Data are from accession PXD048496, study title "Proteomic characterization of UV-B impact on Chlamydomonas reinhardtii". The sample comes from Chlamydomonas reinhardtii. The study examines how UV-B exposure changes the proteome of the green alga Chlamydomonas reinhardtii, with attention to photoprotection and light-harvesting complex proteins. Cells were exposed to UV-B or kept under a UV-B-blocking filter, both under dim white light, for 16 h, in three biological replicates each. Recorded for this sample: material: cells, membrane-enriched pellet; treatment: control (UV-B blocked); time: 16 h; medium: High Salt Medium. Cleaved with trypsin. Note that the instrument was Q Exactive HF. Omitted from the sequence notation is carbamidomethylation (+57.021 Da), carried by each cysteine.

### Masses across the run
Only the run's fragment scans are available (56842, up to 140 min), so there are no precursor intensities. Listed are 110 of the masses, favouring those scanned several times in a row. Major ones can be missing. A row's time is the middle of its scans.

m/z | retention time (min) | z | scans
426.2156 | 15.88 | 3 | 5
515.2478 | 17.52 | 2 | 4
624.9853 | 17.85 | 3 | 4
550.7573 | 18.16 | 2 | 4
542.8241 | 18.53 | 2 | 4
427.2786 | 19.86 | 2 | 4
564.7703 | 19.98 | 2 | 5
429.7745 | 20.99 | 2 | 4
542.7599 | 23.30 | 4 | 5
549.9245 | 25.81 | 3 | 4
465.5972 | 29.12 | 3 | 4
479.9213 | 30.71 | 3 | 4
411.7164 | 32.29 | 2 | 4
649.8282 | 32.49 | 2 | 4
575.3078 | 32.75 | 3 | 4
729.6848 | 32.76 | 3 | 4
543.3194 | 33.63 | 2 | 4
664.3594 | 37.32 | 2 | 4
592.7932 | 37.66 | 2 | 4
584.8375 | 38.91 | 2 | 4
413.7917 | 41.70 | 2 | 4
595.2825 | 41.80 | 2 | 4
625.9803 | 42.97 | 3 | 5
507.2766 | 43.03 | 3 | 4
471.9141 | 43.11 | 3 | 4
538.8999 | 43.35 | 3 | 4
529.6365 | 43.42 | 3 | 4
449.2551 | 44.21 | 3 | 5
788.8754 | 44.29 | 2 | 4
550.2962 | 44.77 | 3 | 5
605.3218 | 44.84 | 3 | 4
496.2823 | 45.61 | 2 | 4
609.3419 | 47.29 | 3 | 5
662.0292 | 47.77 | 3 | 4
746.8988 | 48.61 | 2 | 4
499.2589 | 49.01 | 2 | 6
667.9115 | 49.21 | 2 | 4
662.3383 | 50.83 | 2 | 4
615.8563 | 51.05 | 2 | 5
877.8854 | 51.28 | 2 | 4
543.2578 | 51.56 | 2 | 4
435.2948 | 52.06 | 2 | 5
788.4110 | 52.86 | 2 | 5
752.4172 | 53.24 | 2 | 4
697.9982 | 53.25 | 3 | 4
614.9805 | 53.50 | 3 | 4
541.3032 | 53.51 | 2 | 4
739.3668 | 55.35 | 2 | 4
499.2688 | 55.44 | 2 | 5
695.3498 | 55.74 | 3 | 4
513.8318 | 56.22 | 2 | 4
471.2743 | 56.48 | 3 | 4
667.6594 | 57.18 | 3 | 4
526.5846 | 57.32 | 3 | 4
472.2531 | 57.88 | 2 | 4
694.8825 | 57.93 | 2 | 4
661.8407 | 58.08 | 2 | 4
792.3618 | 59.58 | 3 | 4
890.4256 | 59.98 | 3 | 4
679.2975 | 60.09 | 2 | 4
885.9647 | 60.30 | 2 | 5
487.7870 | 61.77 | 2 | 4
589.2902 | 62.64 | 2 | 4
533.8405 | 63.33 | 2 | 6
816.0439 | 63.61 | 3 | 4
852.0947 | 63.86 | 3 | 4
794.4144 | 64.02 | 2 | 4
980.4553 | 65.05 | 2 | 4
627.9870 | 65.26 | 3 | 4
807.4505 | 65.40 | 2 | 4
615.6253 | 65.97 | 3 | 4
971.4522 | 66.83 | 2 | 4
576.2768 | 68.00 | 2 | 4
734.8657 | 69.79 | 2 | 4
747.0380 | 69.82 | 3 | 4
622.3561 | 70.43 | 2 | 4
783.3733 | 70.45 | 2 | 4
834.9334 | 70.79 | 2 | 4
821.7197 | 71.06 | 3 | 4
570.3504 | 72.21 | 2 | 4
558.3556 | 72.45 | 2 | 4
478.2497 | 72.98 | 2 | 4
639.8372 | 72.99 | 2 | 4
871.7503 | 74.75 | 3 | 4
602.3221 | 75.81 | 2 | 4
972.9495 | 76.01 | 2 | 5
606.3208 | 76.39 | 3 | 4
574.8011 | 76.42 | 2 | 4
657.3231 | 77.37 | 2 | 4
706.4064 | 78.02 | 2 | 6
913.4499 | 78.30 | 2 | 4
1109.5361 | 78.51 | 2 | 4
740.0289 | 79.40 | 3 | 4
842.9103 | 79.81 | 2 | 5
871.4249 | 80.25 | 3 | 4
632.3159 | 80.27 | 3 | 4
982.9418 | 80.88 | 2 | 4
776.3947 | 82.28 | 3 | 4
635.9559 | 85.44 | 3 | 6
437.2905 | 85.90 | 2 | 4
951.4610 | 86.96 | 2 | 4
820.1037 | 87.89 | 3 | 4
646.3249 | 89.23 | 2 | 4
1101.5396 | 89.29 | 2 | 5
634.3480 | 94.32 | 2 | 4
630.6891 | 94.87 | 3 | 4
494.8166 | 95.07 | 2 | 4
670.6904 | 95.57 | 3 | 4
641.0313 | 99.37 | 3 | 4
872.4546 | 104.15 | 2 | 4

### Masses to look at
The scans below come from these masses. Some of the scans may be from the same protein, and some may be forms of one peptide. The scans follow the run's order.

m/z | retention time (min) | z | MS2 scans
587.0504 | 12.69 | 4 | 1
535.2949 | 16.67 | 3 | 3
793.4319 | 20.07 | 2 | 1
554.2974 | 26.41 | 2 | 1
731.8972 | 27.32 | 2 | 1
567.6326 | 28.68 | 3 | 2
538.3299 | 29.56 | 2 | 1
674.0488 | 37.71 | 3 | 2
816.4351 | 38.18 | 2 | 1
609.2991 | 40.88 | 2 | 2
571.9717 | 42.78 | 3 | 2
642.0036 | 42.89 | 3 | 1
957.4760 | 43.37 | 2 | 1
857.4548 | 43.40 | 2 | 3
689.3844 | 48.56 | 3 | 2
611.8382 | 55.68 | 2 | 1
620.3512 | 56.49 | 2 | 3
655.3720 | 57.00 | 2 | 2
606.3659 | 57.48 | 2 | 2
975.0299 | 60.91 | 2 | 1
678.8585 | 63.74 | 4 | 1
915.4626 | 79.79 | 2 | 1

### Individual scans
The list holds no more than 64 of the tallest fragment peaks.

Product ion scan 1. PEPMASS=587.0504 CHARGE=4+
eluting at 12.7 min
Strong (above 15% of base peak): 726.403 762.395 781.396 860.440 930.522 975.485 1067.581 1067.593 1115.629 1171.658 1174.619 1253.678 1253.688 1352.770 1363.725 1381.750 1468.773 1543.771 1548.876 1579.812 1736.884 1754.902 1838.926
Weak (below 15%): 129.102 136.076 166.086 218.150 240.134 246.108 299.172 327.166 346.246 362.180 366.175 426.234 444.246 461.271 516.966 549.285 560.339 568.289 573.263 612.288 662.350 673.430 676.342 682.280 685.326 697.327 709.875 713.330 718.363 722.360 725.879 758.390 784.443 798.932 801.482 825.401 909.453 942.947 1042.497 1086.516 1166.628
Peptide candidates:
#1 SGTVVM[+15.9949]GTQSQSVHEQLVDKAK	99%
Source protein: Eukaryotic translation initiation factor 3 subunit E (CHLRE_12g498100v5, A8JGK5)
Ions assigned: 1468.773 y13, 1579.812 y14-NH3, 1067.581 y9, 1754.902 y16, 1253.688 y11, 1736.884 y16-H2O, 1363.725 y12-H2O, 930.522 y8, 1381.750 y12, 725.879 y13-H2O++, 798.932 y14++, 942.947 b18++, 129.102 y1-H2O, 346.246 y3, 327.166 b4-H2O, 461.271 y4, 801.482 y7, 673.430 y6, 246.108 b3, 444.246 b5, 426.234 b5-H2O, 218.150 y2, 366.175 internal-VHE, 560.339 y5, 573.263 b6-H2O

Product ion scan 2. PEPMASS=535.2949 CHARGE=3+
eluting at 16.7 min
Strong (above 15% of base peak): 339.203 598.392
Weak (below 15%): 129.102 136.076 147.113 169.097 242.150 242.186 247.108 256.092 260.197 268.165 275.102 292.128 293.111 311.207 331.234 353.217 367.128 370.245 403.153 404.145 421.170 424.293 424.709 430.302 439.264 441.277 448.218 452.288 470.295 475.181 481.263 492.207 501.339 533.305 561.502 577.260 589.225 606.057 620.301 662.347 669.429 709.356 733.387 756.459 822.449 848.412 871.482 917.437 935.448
Peptide candidates:
#1 LKQYEADSAPAVALK	99%
Source protein: Photosystem I reaction center subunit III, chloroplastic (PSAF, P12356)
Ions assigned: 598.392 y6, 339.203 internal-APAV, 501.339 y5, 917.437 b8-H2O, 430.302 y4, 268.165 internal-PAV, 756.459 y8, 935.448 b8, 871.482 y9, 733.387 b6, 331.234 y3, 848.412 b7, 452.288 internal-PAVAL, 662.347 b5, 669.429 y7, 533.305 b4, 129.102 y1-H2O, 169.097 internal-AP, 242.186 b2, 260.197 y2, 370.245 b3, 136.076 Y immonium, 147.113 y1, 421.170 internal-QYE, 292.128 internal-QY, 492.207 internal-QYEA, 353.217 b3-NH3, 424.709 b7++, 275.102 internal-YE-H2O, 293.111 internal-YE, 242.150 internal-AVA

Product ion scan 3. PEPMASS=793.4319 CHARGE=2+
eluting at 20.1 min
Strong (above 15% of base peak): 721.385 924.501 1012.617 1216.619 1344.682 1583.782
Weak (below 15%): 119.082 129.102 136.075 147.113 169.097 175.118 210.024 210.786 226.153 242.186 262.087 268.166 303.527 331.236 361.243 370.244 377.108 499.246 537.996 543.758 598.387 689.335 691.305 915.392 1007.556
Peptide candidates:
#1 LKQYEAD[-18.0106]SAPAVALK	30%
#2 LKQYEADS[-18.0106]APAVALK	10%
#3 anything else	60%
Source protein: Photosystem I reaction center subunit III, chloroplastic (PSAF, P12356), if the peptide is right
Ions assigned under the best match: 1216.619 y12, 1344.682 y13, 924.501 y10, 598.387 y6, 129.102 y1-H2O, 370.244 b3, 242.186 b2, 331.236 y3, 136.075 Y immonium, 268.166 internal-PAV, 147.113 y1

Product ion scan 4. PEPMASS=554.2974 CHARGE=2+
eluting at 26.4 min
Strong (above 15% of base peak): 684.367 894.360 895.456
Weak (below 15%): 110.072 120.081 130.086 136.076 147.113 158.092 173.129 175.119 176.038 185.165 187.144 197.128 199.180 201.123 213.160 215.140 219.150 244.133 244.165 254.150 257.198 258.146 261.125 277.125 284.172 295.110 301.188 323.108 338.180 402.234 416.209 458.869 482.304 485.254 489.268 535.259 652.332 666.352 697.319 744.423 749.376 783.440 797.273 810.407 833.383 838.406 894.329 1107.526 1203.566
Peptide candidates:
#1 IVGWYSTGPK	90%
Source protein: Uncharacterized protein (CHLRE_06g278256v5, A8J8V5)
Ions assigned: 652.332 y6, 838.406 y7, 489.268 y5, 185.165 a2, 301.188 y3, 136.076 Y immonium, 402.234 y4, 147.113 y1, 244.165 y2, 213.160 b2, 130.086 y1-NH3

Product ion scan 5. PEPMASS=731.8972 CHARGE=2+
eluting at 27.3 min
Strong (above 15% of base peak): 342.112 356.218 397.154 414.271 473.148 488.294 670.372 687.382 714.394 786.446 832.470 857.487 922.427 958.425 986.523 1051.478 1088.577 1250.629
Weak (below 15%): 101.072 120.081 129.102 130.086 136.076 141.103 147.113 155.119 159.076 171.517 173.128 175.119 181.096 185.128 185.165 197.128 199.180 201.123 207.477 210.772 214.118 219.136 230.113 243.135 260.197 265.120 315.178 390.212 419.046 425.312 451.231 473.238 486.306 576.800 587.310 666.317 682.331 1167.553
Peptide candidates:
#1 VIYTEAVSNPTLR	99%
Source protein: Uncharacterized protein (CHLRE_10g426152v5, A0A2K3D9I8)
Ions assigned: 1250.629 y11, 857.487 y8, 687.382 y6, 986.523 y9, 786.446 y7, 486.306 y4, 175.119 y1, 136.076 Y immonium, 185.165 a2

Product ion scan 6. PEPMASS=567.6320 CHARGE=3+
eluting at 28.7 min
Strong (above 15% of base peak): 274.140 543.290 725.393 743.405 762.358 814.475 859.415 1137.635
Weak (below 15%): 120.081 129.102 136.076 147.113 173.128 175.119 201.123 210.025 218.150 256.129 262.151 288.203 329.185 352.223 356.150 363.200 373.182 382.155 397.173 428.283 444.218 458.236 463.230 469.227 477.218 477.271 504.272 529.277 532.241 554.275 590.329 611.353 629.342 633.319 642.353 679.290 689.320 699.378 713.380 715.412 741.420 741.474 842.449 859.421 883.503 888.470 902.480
Peptide candidates:
#1 RTDAVVTVPEELESR	99%
Source protein: polyribonucleotide nucleotidyltransferase (PNP, Q1G2Y1)
Ions assigned: 859.415 y7, 725.393 b7-H2O, 743.405 b7, 762.358 y6, 543.290 b5, 633.319 y5, 642.353 b6, 444.218 b4, 504.272 y4, 175.119 y1, 715.412 a7, 356.150 b3-NH3, 629.342 y11++, 373.182 b3, 363.200 b7-H2O++, 262.151 y2, 469.227 internal-PEEL, 173.128 internal-VT-CO, 201.123 internal-VT

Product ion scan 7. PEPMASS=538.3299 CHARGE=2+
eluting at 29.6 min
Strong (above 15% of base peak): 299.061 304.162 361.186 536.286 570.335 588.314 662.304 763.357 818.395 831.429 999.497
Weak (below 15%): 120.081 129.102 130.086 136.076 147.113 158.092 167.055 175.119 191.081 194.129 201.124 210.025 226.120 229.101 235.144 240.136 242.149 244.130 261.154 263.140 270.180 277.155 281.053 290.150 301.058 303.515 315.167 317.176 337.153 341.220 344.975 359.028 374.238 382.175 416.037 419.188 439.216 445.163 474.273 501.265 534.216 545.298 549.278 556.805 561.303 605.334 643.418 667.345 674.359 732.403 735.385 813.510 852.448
Peptide candidates:
#1 YVAVAVVINK	90%
Source protein: Eukaryotic translation initiation factor 3 subunit E (CHLRE_12g498100v5, A8JGK5)
Ions assigned: 813.510 y8, 136.076 Y immonium, 235.144 a2, 643.418 y6, 129.102 y1-H2O, 263.140 b2, 147.113 y1, 374.238 y3, 244.130 y2-NH3, 130.086 y1-NH3, 261.154 y2

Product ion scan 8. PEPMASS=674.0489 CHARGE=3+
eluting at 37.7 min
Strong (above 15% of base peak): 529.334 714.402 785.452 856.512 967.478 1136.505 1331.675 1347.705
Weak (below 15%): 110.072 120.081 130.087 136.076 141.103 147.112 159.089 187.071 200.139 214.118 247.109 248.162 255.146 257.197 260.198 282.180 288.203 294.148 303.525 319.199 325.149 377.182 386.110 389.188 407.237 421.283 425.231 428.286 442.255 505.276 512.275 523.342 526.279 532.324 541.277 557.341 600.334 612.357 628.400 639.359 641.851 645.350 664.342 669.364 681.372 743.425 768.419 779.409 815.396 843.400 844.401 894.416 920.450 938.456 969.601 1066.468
Peptide candidates:
#1 GEAKPTD[-18.0106]KEIIIDVPLATK	60%
#2 GEAKPT[-18.0106]DKEIIIDVPLATK	15%
#3 GEAKPTDKE[-18.0106]IIIDVPLATK	10%
#4 anything else	15%
Source protein: Photosystem I reaction center subunit III, chloroplastic (PSAF, P12356)
Ions assigned under the best match: 856.512 y8, 529.334 y5, 743.425 y7, 938.456 b9, 628.400 y6, 969.601 y9, 920.450 b9-H2O, 639.359 b12++, 526.279 b10++, 187.071 b2, 147.112 y1, 282.180 internal-PLA, 248.162 y2, 319.199 y3, 130.087 y1-NH3

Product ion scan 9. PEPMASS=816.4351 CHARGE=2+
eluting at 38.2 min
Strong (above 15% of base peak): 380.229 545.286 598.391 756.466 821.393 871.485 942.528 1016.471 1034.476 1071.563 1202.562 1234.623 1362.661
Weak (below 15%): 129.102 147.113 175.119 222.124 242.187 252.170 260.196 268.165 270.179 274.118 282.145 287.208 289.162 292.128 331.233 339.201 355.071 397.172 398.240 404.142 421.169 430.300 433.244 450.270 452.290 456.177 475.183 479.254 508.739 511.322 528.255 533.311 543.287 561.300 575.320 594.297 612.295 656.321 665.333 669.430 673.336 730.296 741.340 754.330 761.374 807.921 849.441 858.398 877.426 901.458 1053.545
Relative to scan 2, this peptide measures about 27.99 Da heavier. Shared peaks include that scan's y1, y2, y3, y4, y6, y7, y8 and y9. Shifted by that mass: that scan's b2 to 270.179, b3 to 398.240, b4 to 561.300, b6 to 761.374.
Peptide candidates:
#1 [+27.9949]-LKQYEADSAPAVALK	90%
Source protein: Photosystem I reaction center subunit III, chloroplastic (PSAF, P12356)
Ions assigned: 1234.623 y12, 1071.563 y11, 942.528 y10, 598.391 y6, 1202.562 b11, 756.466 y8, 871.485 y9, 380.229 b3-H2O, 1016.471 b9-H2O, 1034.476 b9, 1053.545 y11-H2O, 331.233 y3, 669.430 y7, 398.240 b3, 129.102 y1-H2O, 339.201 internal-APAV, 252.170 b2-H2O, 673.336 y13-NH3++, 807.921 precursor-NH3++, 561.300 b4, 430.300 y4, 268.165 internal-PAV, 260.196 y2, 858.398 b7-H2O, 270.179 b2, 543.287 b4-H2O, 147.113 y1, 292.128 internal-QY, 761.374 b6, 508.739 b9-H2O++, 421.169 internal-QYE, 242.187 a2

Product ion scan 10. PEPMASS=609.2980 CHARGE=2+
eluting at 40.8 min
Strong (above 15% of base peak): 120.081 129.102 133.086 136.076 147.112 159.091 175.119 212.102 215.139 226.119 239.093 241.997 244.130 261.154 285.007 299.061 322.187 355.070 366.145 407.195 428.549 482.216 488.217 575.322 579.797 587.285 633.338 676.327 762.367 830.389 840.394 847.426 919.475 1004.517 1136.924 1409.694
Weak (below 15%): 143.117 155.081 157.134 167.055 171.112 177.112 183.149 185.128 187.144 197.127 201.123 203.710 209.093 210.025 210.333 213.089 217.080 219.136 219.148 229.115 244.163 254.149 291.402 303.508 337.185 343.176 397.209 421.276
Peptide candidates: unidentified

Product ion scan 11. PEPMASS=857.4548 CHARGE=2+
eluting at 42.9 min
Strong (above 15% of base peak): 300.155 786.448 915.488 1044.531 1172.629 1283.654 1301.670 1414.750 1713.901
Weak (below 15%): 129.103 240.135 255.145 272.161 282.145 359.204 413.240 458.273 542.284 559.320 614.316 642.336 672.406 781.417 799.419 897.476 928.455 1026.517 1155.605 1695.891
Peptide candidates:
#1 [+27.9949]-GTLLEKEENITVSPR	90%
Source protein: Photosystem I reaction center subunit III, chloroplastic (PSAF, P12356)
Ions assigned: 1301.670 y11, 1044.531 y9, 1172.629 y10, 1414.750 y12, 1713.901 precursor, 915.488 y8, 1283.654 y11-H2O, 300.155 b3, 786.448 y7, 559.320 y5, 1026.517 y9-H2O, 413.240 b4, 272.161 a3, 359.204 y3, 799.419 b7, 672.406 y6, 897.476 y8-H2O, 282.145 b3-H2O, 928.455 b8, 458.273 y4, 781.417 b7-H2O, 542.284 b5, 255.145 y2-NH3, 642.336 y11-H2O++

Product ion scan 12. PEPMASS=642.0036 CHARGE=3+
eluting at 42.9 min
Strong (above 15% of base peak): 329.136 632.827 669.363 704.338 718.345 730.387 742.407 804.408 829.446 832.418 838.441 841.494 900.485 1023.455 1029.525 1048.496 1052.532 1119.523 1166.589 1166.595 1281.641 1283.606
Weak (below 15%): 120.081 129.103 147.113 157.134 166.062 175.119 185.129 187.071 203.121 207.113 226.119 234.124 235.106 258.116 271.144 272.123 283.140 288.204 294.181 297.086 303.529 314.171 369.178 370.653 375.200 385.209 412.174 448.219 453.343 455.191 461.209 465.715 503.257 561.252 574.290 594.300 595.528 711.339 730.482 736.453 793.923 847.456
Peptide candidates:
#1 LAAEILM[+15.9949]HEAVNIQEAR	99%
Source protein: Eukaryotic translation initiation factor 3 subunit E (CHLRE_12g498100v5, A8JGK5)
Ions assigned: 1166.589 y10, 1029.525 y9, 900.485 y8, 730.387 y6, 829.446 y7, 503.257 y4, 185.129 b2, 175.119 y1, 157.134 a2, 314.171 internal-AEI, 385.209 b4, 272.123 internal-AAE, 375.200 y3

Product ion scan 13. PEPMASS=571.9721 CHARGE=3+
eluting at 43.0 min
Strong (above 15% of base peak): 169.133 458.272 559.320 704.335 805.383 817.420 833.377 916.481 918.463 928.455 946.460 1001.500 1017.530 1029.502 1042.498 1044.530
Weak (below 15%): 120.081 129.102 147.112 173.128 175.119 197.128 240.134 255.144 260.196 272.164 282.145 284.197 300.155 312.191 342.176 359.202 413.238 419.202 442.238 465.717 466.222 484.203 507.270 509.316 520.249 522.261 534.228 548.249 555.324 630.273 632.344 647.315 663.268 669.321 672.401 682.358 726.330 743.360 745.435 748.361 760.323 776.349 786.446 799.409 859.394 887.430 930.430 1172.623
Same neutral mass as scan 11, in a different charge state and at about the same time. Shared peaks include scan 11's b8, y3, y4, y5, y6, y7, y9 and y10.
Peptide candidates:
#1 [+27.9949]-GTLLEKEENITVSPR	75%
#2 anything else	25%
Source protein: Photosystem I reaction center subunit III, chloroplastic (PSAF, P12356), if the peptide is right
Ions assigned: 559.320 y5, 1044.530 y9, 1042.498 b9, 928.455 b8, 458.272 y4, 799.409 b7, 786.446 y7, 359.202 y3, 300.155 b3, 672.401 y6, 1172.623 y10, 413.238 b4, 255.144 y2-NH3, 282.145 b3-H2O, 175.119 y1, 342.176 y3-NH3

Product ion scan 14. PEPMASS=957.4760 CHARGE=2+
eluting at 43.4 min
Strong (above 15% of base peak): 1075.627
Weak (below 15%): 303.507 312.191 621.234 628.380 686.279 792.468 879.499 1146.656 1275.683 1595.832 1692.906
Peptide candidates:
#1 EGASFM[+15.9949]EAPVSPVGPVRAP	90%
Source protein: Uncharacterized protein (CHLRE_16g651550v5, A8J9F6)
Ions assigned: 1075.627 y11, 792.468 y8, 1146.656 y12, 879.499 y9, 621.234 b6-H2O

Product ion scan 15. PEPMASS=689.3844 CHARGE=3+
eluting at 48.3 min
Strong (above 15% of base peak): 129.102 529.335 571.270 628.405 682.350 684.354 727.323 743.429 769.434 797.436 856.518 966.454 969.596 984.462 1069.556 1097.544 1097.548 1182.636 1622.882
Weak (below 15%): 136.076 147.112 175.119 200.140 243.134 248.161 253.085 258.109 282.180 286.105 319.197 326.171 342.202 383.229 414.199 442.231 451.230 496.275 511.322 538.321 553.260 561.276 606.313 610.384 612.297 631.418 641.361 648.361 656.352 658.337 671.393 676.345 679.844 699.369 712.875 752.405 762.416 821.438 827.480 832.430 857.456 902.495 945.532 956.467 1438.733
Peptide candidates:
#1 [+27.9949]-GEAKPTDKEIIIDVPLATK	90%
Source protein: Photosystem I reaction center subunit III, chloroplastic (PSAF, P12356)
Ions assigned: 856.518 y8, 529.335 y5, 969.596 y9, 984.462 b9, 966.454 b9-H2O, 743.429 y7, 628.405 y6, 1097.548 b10, 684.354 internal-PTDKEI, 727.323 b7, 1069.556 a10, 129.102 y1-H2O, 571.270 internal-PTDKE, 1438.733 b13, 442.231 internal-KPTD, 956.467 a9, 319.197 y3, 383.229 internal-PLAT, 342.202 internal-IID, 612.297 b6, 511.322 y5-H2O, 200.140 internal-AK, 282.180 internal-PLA, 248.161 y2, 286.105 b3, 258.109 a3, 243.134 internal-EI, 414.199 b4, 147.112 y1

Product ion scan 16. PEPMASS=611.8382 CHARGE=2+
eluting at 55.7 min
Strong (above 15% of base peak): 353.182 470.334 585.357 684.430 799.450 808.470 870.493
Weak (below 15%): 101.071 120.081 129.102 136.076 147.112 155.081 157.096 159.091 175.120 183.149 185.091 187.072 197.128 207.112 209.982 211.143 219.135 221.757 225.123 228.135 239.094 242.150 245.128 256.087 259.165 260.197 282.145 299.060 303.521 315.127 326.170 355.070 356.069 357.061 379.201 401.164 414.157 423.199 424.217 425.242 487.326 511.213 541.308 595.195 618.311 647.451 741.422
Peptide candidates:
#1 [-17.0265]-QLQADVDPIIK	99%
Source protein: Eukaryotic translation initiation factor 3 subunit E (CHLRE_12g498100v5, A8JGK5)
Ions assigned: 470.334 y4, 870.493 y8, 353.182 b3, 585.357 y5, 799.450 y7, 684.430 y6, 197.128 a2, 260.197 y2, 424.217 b4, 225.123 b2, 326.170 internal-DPI, 401.164 internal-ADVD, 211.143 internal-PI, 242.150 internal-LQ, 147.112 y1, 183.149 internal-PI-CO, 129.102 y1-H2O, 101.071 Q immonium, 425.242 internal-VDPI, 187.072 internal-AD, 207.112 b2-H2O

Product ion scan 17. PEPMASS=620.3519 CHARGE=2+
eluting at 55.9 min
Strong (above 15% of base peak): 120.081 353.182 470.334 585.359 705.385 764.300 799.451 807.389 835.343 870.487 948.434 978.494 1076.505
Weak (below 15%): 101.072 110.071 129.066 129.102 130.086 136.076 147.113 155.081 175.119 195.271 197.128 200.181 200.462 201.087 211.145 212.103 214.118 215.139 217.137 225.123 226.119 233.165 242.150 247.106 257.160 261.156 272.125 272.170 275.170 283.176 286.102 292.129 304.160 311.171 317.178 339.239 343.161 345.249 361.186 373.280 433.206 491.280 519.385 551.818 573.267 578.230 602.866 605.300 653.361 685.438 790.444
Against scan 16, the neutral mass is about 17.03 Da heavier. The peaks in common include scan 16's y1, y4, y5, y7 and y8. Moved by the same mass: that scan's b2 to 242.150.
Peptide candidates:
#1 QLQADVDPIIK	99%
Source protein: Eukaryotic translation initiation factor 3 subunit E (CHLRE_12g498100v5, A8JGK5)
Ions assigned: 799.451 y7, 353.182 b3-NH3, 870.487 y8, 470.334 y4, 585.359 y5, 129.102 y1-H2O, 147.113 y1, 225.123 b2-NH3, 242.150 b2, 373.280 y3, 130.086 y1-NH3, 101.072 a1

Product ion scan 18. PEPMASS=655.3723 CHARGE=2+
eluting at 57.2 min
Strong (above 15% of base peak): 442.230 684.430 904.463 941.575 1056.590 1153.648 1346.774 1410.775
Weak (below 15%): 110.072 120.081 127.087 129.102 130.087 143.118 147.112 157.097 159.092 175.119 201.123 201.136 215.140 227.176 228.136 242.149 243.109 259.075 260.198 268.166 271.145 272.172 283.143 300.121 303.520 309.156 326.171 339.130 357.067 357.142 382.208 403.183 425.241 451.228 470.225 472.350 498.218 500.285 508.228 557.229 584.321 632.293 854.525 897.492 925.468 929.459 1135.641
Peptide candidates:
#1 GVPDSGIPDLVLK	99%
Source protein: Uncharacterized protein (CHLRE_16g651550v5, A8J9F6)
Ions assigned: 684.430 y6, 1056.590 y10, 941.575 y9, 1153.648 y11, 854.525 y8, 470.225 internal-PDSGI, 472.350 y4, 129.102 a2, 425.241 internal-PDLV, 357.142 internal-PDSG, 1135.641 y11-H2O, 300.121 internal-PDS, 326.171 internal-IPD, 260.198 y2, 147.112 y1, 268.166 internal-GIP, 130.087 y1-NH3, 157.097 b2

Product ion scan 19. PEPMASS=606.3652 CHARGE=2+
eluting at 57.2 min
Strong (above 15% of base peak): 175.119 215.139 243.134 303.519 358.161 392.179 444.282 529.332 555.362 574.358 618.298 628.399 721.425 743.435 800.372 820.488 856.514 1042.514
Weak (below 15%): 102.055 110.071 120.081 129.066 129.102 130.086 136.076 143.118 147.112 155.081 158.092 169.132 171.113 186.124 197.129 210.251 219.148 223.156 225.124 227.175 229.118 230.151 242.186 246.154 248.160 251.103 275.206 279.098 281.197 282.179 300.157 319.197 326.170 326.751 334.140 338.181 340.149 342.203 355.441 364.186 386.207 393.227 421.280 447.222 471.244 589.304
Relative to scan 15, this peptide measures about 854.42 Da lighter. Recurring here: that scan's y1, y2, y3, y5, y6, y7 and y8. Shifted by that mass: that scan's b10 to 243.134 (b2 here).
Peptide candidates:
#1 EIIIDVPLATK	99%
Source protein: Photosystem I reaction center subunit III, chloroplastic (PSAF, P12356)
Ions assigned: 856.514 y8, 529.332 y5, 743.435 y7, 628.399 y6, 215.139 a2, 243.134 b2, 129.102 y1-H2O, 282.179 internal-PLA, 319.197 y3, 342.203 internal-IID, 248.160 y2, 197.129 internal-VP, 147.112 y1, 229.118 internal-ID, 227.175 internal-II, 230.151 y2-H2O, 225.124 b2-H2O, 102.055 a1, 169.132 internal-VP-CO, 130.086 y1-NH3

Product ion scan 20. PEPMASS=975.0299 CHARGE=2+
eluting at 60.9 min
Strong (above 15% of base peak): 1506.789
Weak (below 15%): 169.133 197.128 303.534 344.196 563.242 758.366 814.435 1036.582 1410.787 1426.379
Peptide candidates:
#1 FVPVPPEQLQPTNVLDR	60%
#2 anything else	40%
Source protein: isoleucine--tRNA ligase (CHLRE_16g651750v5, A8J9F3), if the peptide is right
Ions assigned: 1506.789 y13, 814.435 y7, 344.196 b3, 197.128 internal-VP, 169.133 internal-VP-CO

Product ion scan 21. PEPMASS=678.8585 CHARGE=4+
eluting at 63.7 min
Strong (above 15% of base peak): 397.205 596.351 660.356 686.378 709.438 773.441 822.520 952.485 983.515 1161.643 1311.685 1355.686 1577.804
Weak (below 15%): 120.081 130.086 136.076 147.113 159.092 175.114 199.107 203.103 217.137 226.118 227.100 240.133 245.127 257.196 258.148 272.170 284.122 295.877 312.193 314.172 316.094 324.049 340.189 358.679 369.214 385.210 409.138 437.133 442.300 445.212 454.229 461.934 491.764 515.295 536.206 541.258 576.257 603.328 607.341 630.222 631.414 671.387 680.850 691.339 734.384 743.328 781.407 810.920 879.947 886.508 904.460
Peptide candidates:
#1 TTPGELPLPWSEKDPYKLPSSIEK	90%
Source protein: Uncharacterized protein (CHLRE_16g651550v5, A8J9F6)
Ions assigned: 952.485 y16++, 1161.643 y10, 660.356 y6, 773.441 y7, 397.205 internal-PGEL, 810.920 y14++, 607.341 internal-PGELPL, 284.122 internal-PGE, 136.076 Y immonium, 130.086 y1-NH3, 340.189 internal-ELP, 258.148 y2-H2O, 147.113 y1, 203.103 b2, 385.210 internal-LPSS, 159.092 W immonium

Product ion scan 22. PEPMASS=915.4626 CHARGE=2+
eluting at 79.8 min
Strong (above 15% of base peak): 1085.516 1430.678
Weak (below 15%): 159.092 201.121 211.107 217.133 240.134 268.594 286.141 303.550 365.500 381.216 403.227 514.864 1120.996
Peptide candidates:
#1 EVGLPFTAYYAVDEVR selected as M+1	90%
Source protein: Uncharacterized protein (CHLRE_06g278256v5, A8J8V5)
Ions assigned: 1430.678 y12, 1085.516 y9, 403.227 y3, 381.216 b4-H2O, 286.141 b3, 211.107 b2-H2O, 201.121 a2

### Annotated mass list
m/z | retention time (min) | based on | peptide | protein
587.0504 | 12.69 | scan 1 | SGTVVM[+15.9949]GTQSQSVHEQLVDKAK | Eukaryotic translation initiation factor 3 subunit E (A8JGK5)
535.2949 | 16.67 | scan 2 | LKQYEADSAPAVALK | PSAF
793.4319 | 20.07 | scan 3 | LKQYEAD[-18.0106]SAPAVALK (only a guess) | PSAF, if the peptide is right
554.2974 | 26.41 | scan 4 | IVGWYSTGPK | Uncharacterized protein (A8J8V5)
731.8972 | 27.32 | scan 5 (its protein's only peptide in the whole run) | VIYTEAVSNPTLR | Uncharacterized protein (A0A2K3D9I8) (rests on one peptide)
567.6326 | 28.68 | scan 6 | RTDAVVTVPEELESR | PNP
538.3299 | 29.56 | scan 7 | YVAVAVVINK | Eukaryotic translation initiation factor 3 subunit E (A8JGK5)
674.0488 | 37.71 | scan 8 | GEAKPTD[-18.0106]KEIIIDVPLATK (site uncertain) | PSAF
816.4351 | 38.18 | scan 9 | [+27.9949]-LKQYEADSAPAVALK | PSAF
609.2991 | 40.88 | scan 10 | unknown | -
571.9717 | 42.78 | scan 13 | [+27.9949]-GTLLEKEENITVSPR (uncertain) | PSAF, if the peptide is right
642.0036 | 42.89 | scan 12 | LAAEILM[+15.9949]HEAVNIQEAR | Eukaryotic translation initiation factor 3 subunit E (A8JGK5)
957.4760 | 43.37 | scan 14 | EGASFM[+15.9949]EAPVSPVGPVRAP | Uncharacterized protein (A8J9F6)
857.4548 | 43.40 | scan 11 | [+27.9949]-GTLLEKEENITVSPR | PSAF
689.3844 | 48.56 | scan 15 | [+27.9949]-GEAKPTDKEIIIDVPLATK | PSAF
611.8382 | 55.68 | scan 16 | [-17.0265]-QLQADVDPIIK | Eukaryotic translation initiation factor 3 subunit E (A8JGK5)
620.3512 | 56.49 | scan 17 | QLQADVDPIIK | Eukaryotic translation initiation factor 3 subunit E (A8JGK5)
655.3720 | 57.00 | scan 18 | GVPDSGIPDLVLK | Uncharacterized protein (A8J9F6)
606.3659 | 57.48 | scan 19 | EIIIDVPLATK | PSAF
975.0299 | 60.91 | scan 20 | FVPVPPEQLQPTNVLDR (uncertain) | isoleucine--tRNA ligase (A8J9F3), if the peptide is right
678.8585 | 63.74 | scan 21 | TTPGELPLPWSEKDPYKLPSSIEK | Uncharacterized protein (A8J9F6)
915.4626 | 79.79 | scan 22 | EVGLPFTAYYAVDEVR selected as M+1 | Uncharacterized protein (A8J8V5)

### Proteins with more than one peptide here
- Scans 1, 7, 12, 16 and 17: 4 peptides of Eukaryotic translation initiation factor 3 subunit E (CHLRE_12g498100v5, A8JGK5). These scans cover residues 86-96, 173-189, 258-267 and 388-409 of its 428 residues.
- Scans 2, 8, 9, 11, 15 and 19: 4 peptides of Photosystem I reaction center subunit III, chloroplastic (PSAF, P12356). These scans cover residues 91-105, 176-194 and 213-227 of its 227 residues. Scans 3 and 13 may belong here too.
- Scans 4 and 22: 2 peptides of Uncharacterized protein (CHLRE_06g278256v5, A8J8V5). These scans cover residues 89-98 and 128-143 of its 330 residues.
- Scans 14, 18 and 21: 3 peptides of Uncharacterized protein (CHLRE_16g651550v5, A8J9F6). These scans cover residues 55-78, 159-171 and 216-234 of its 234 residues.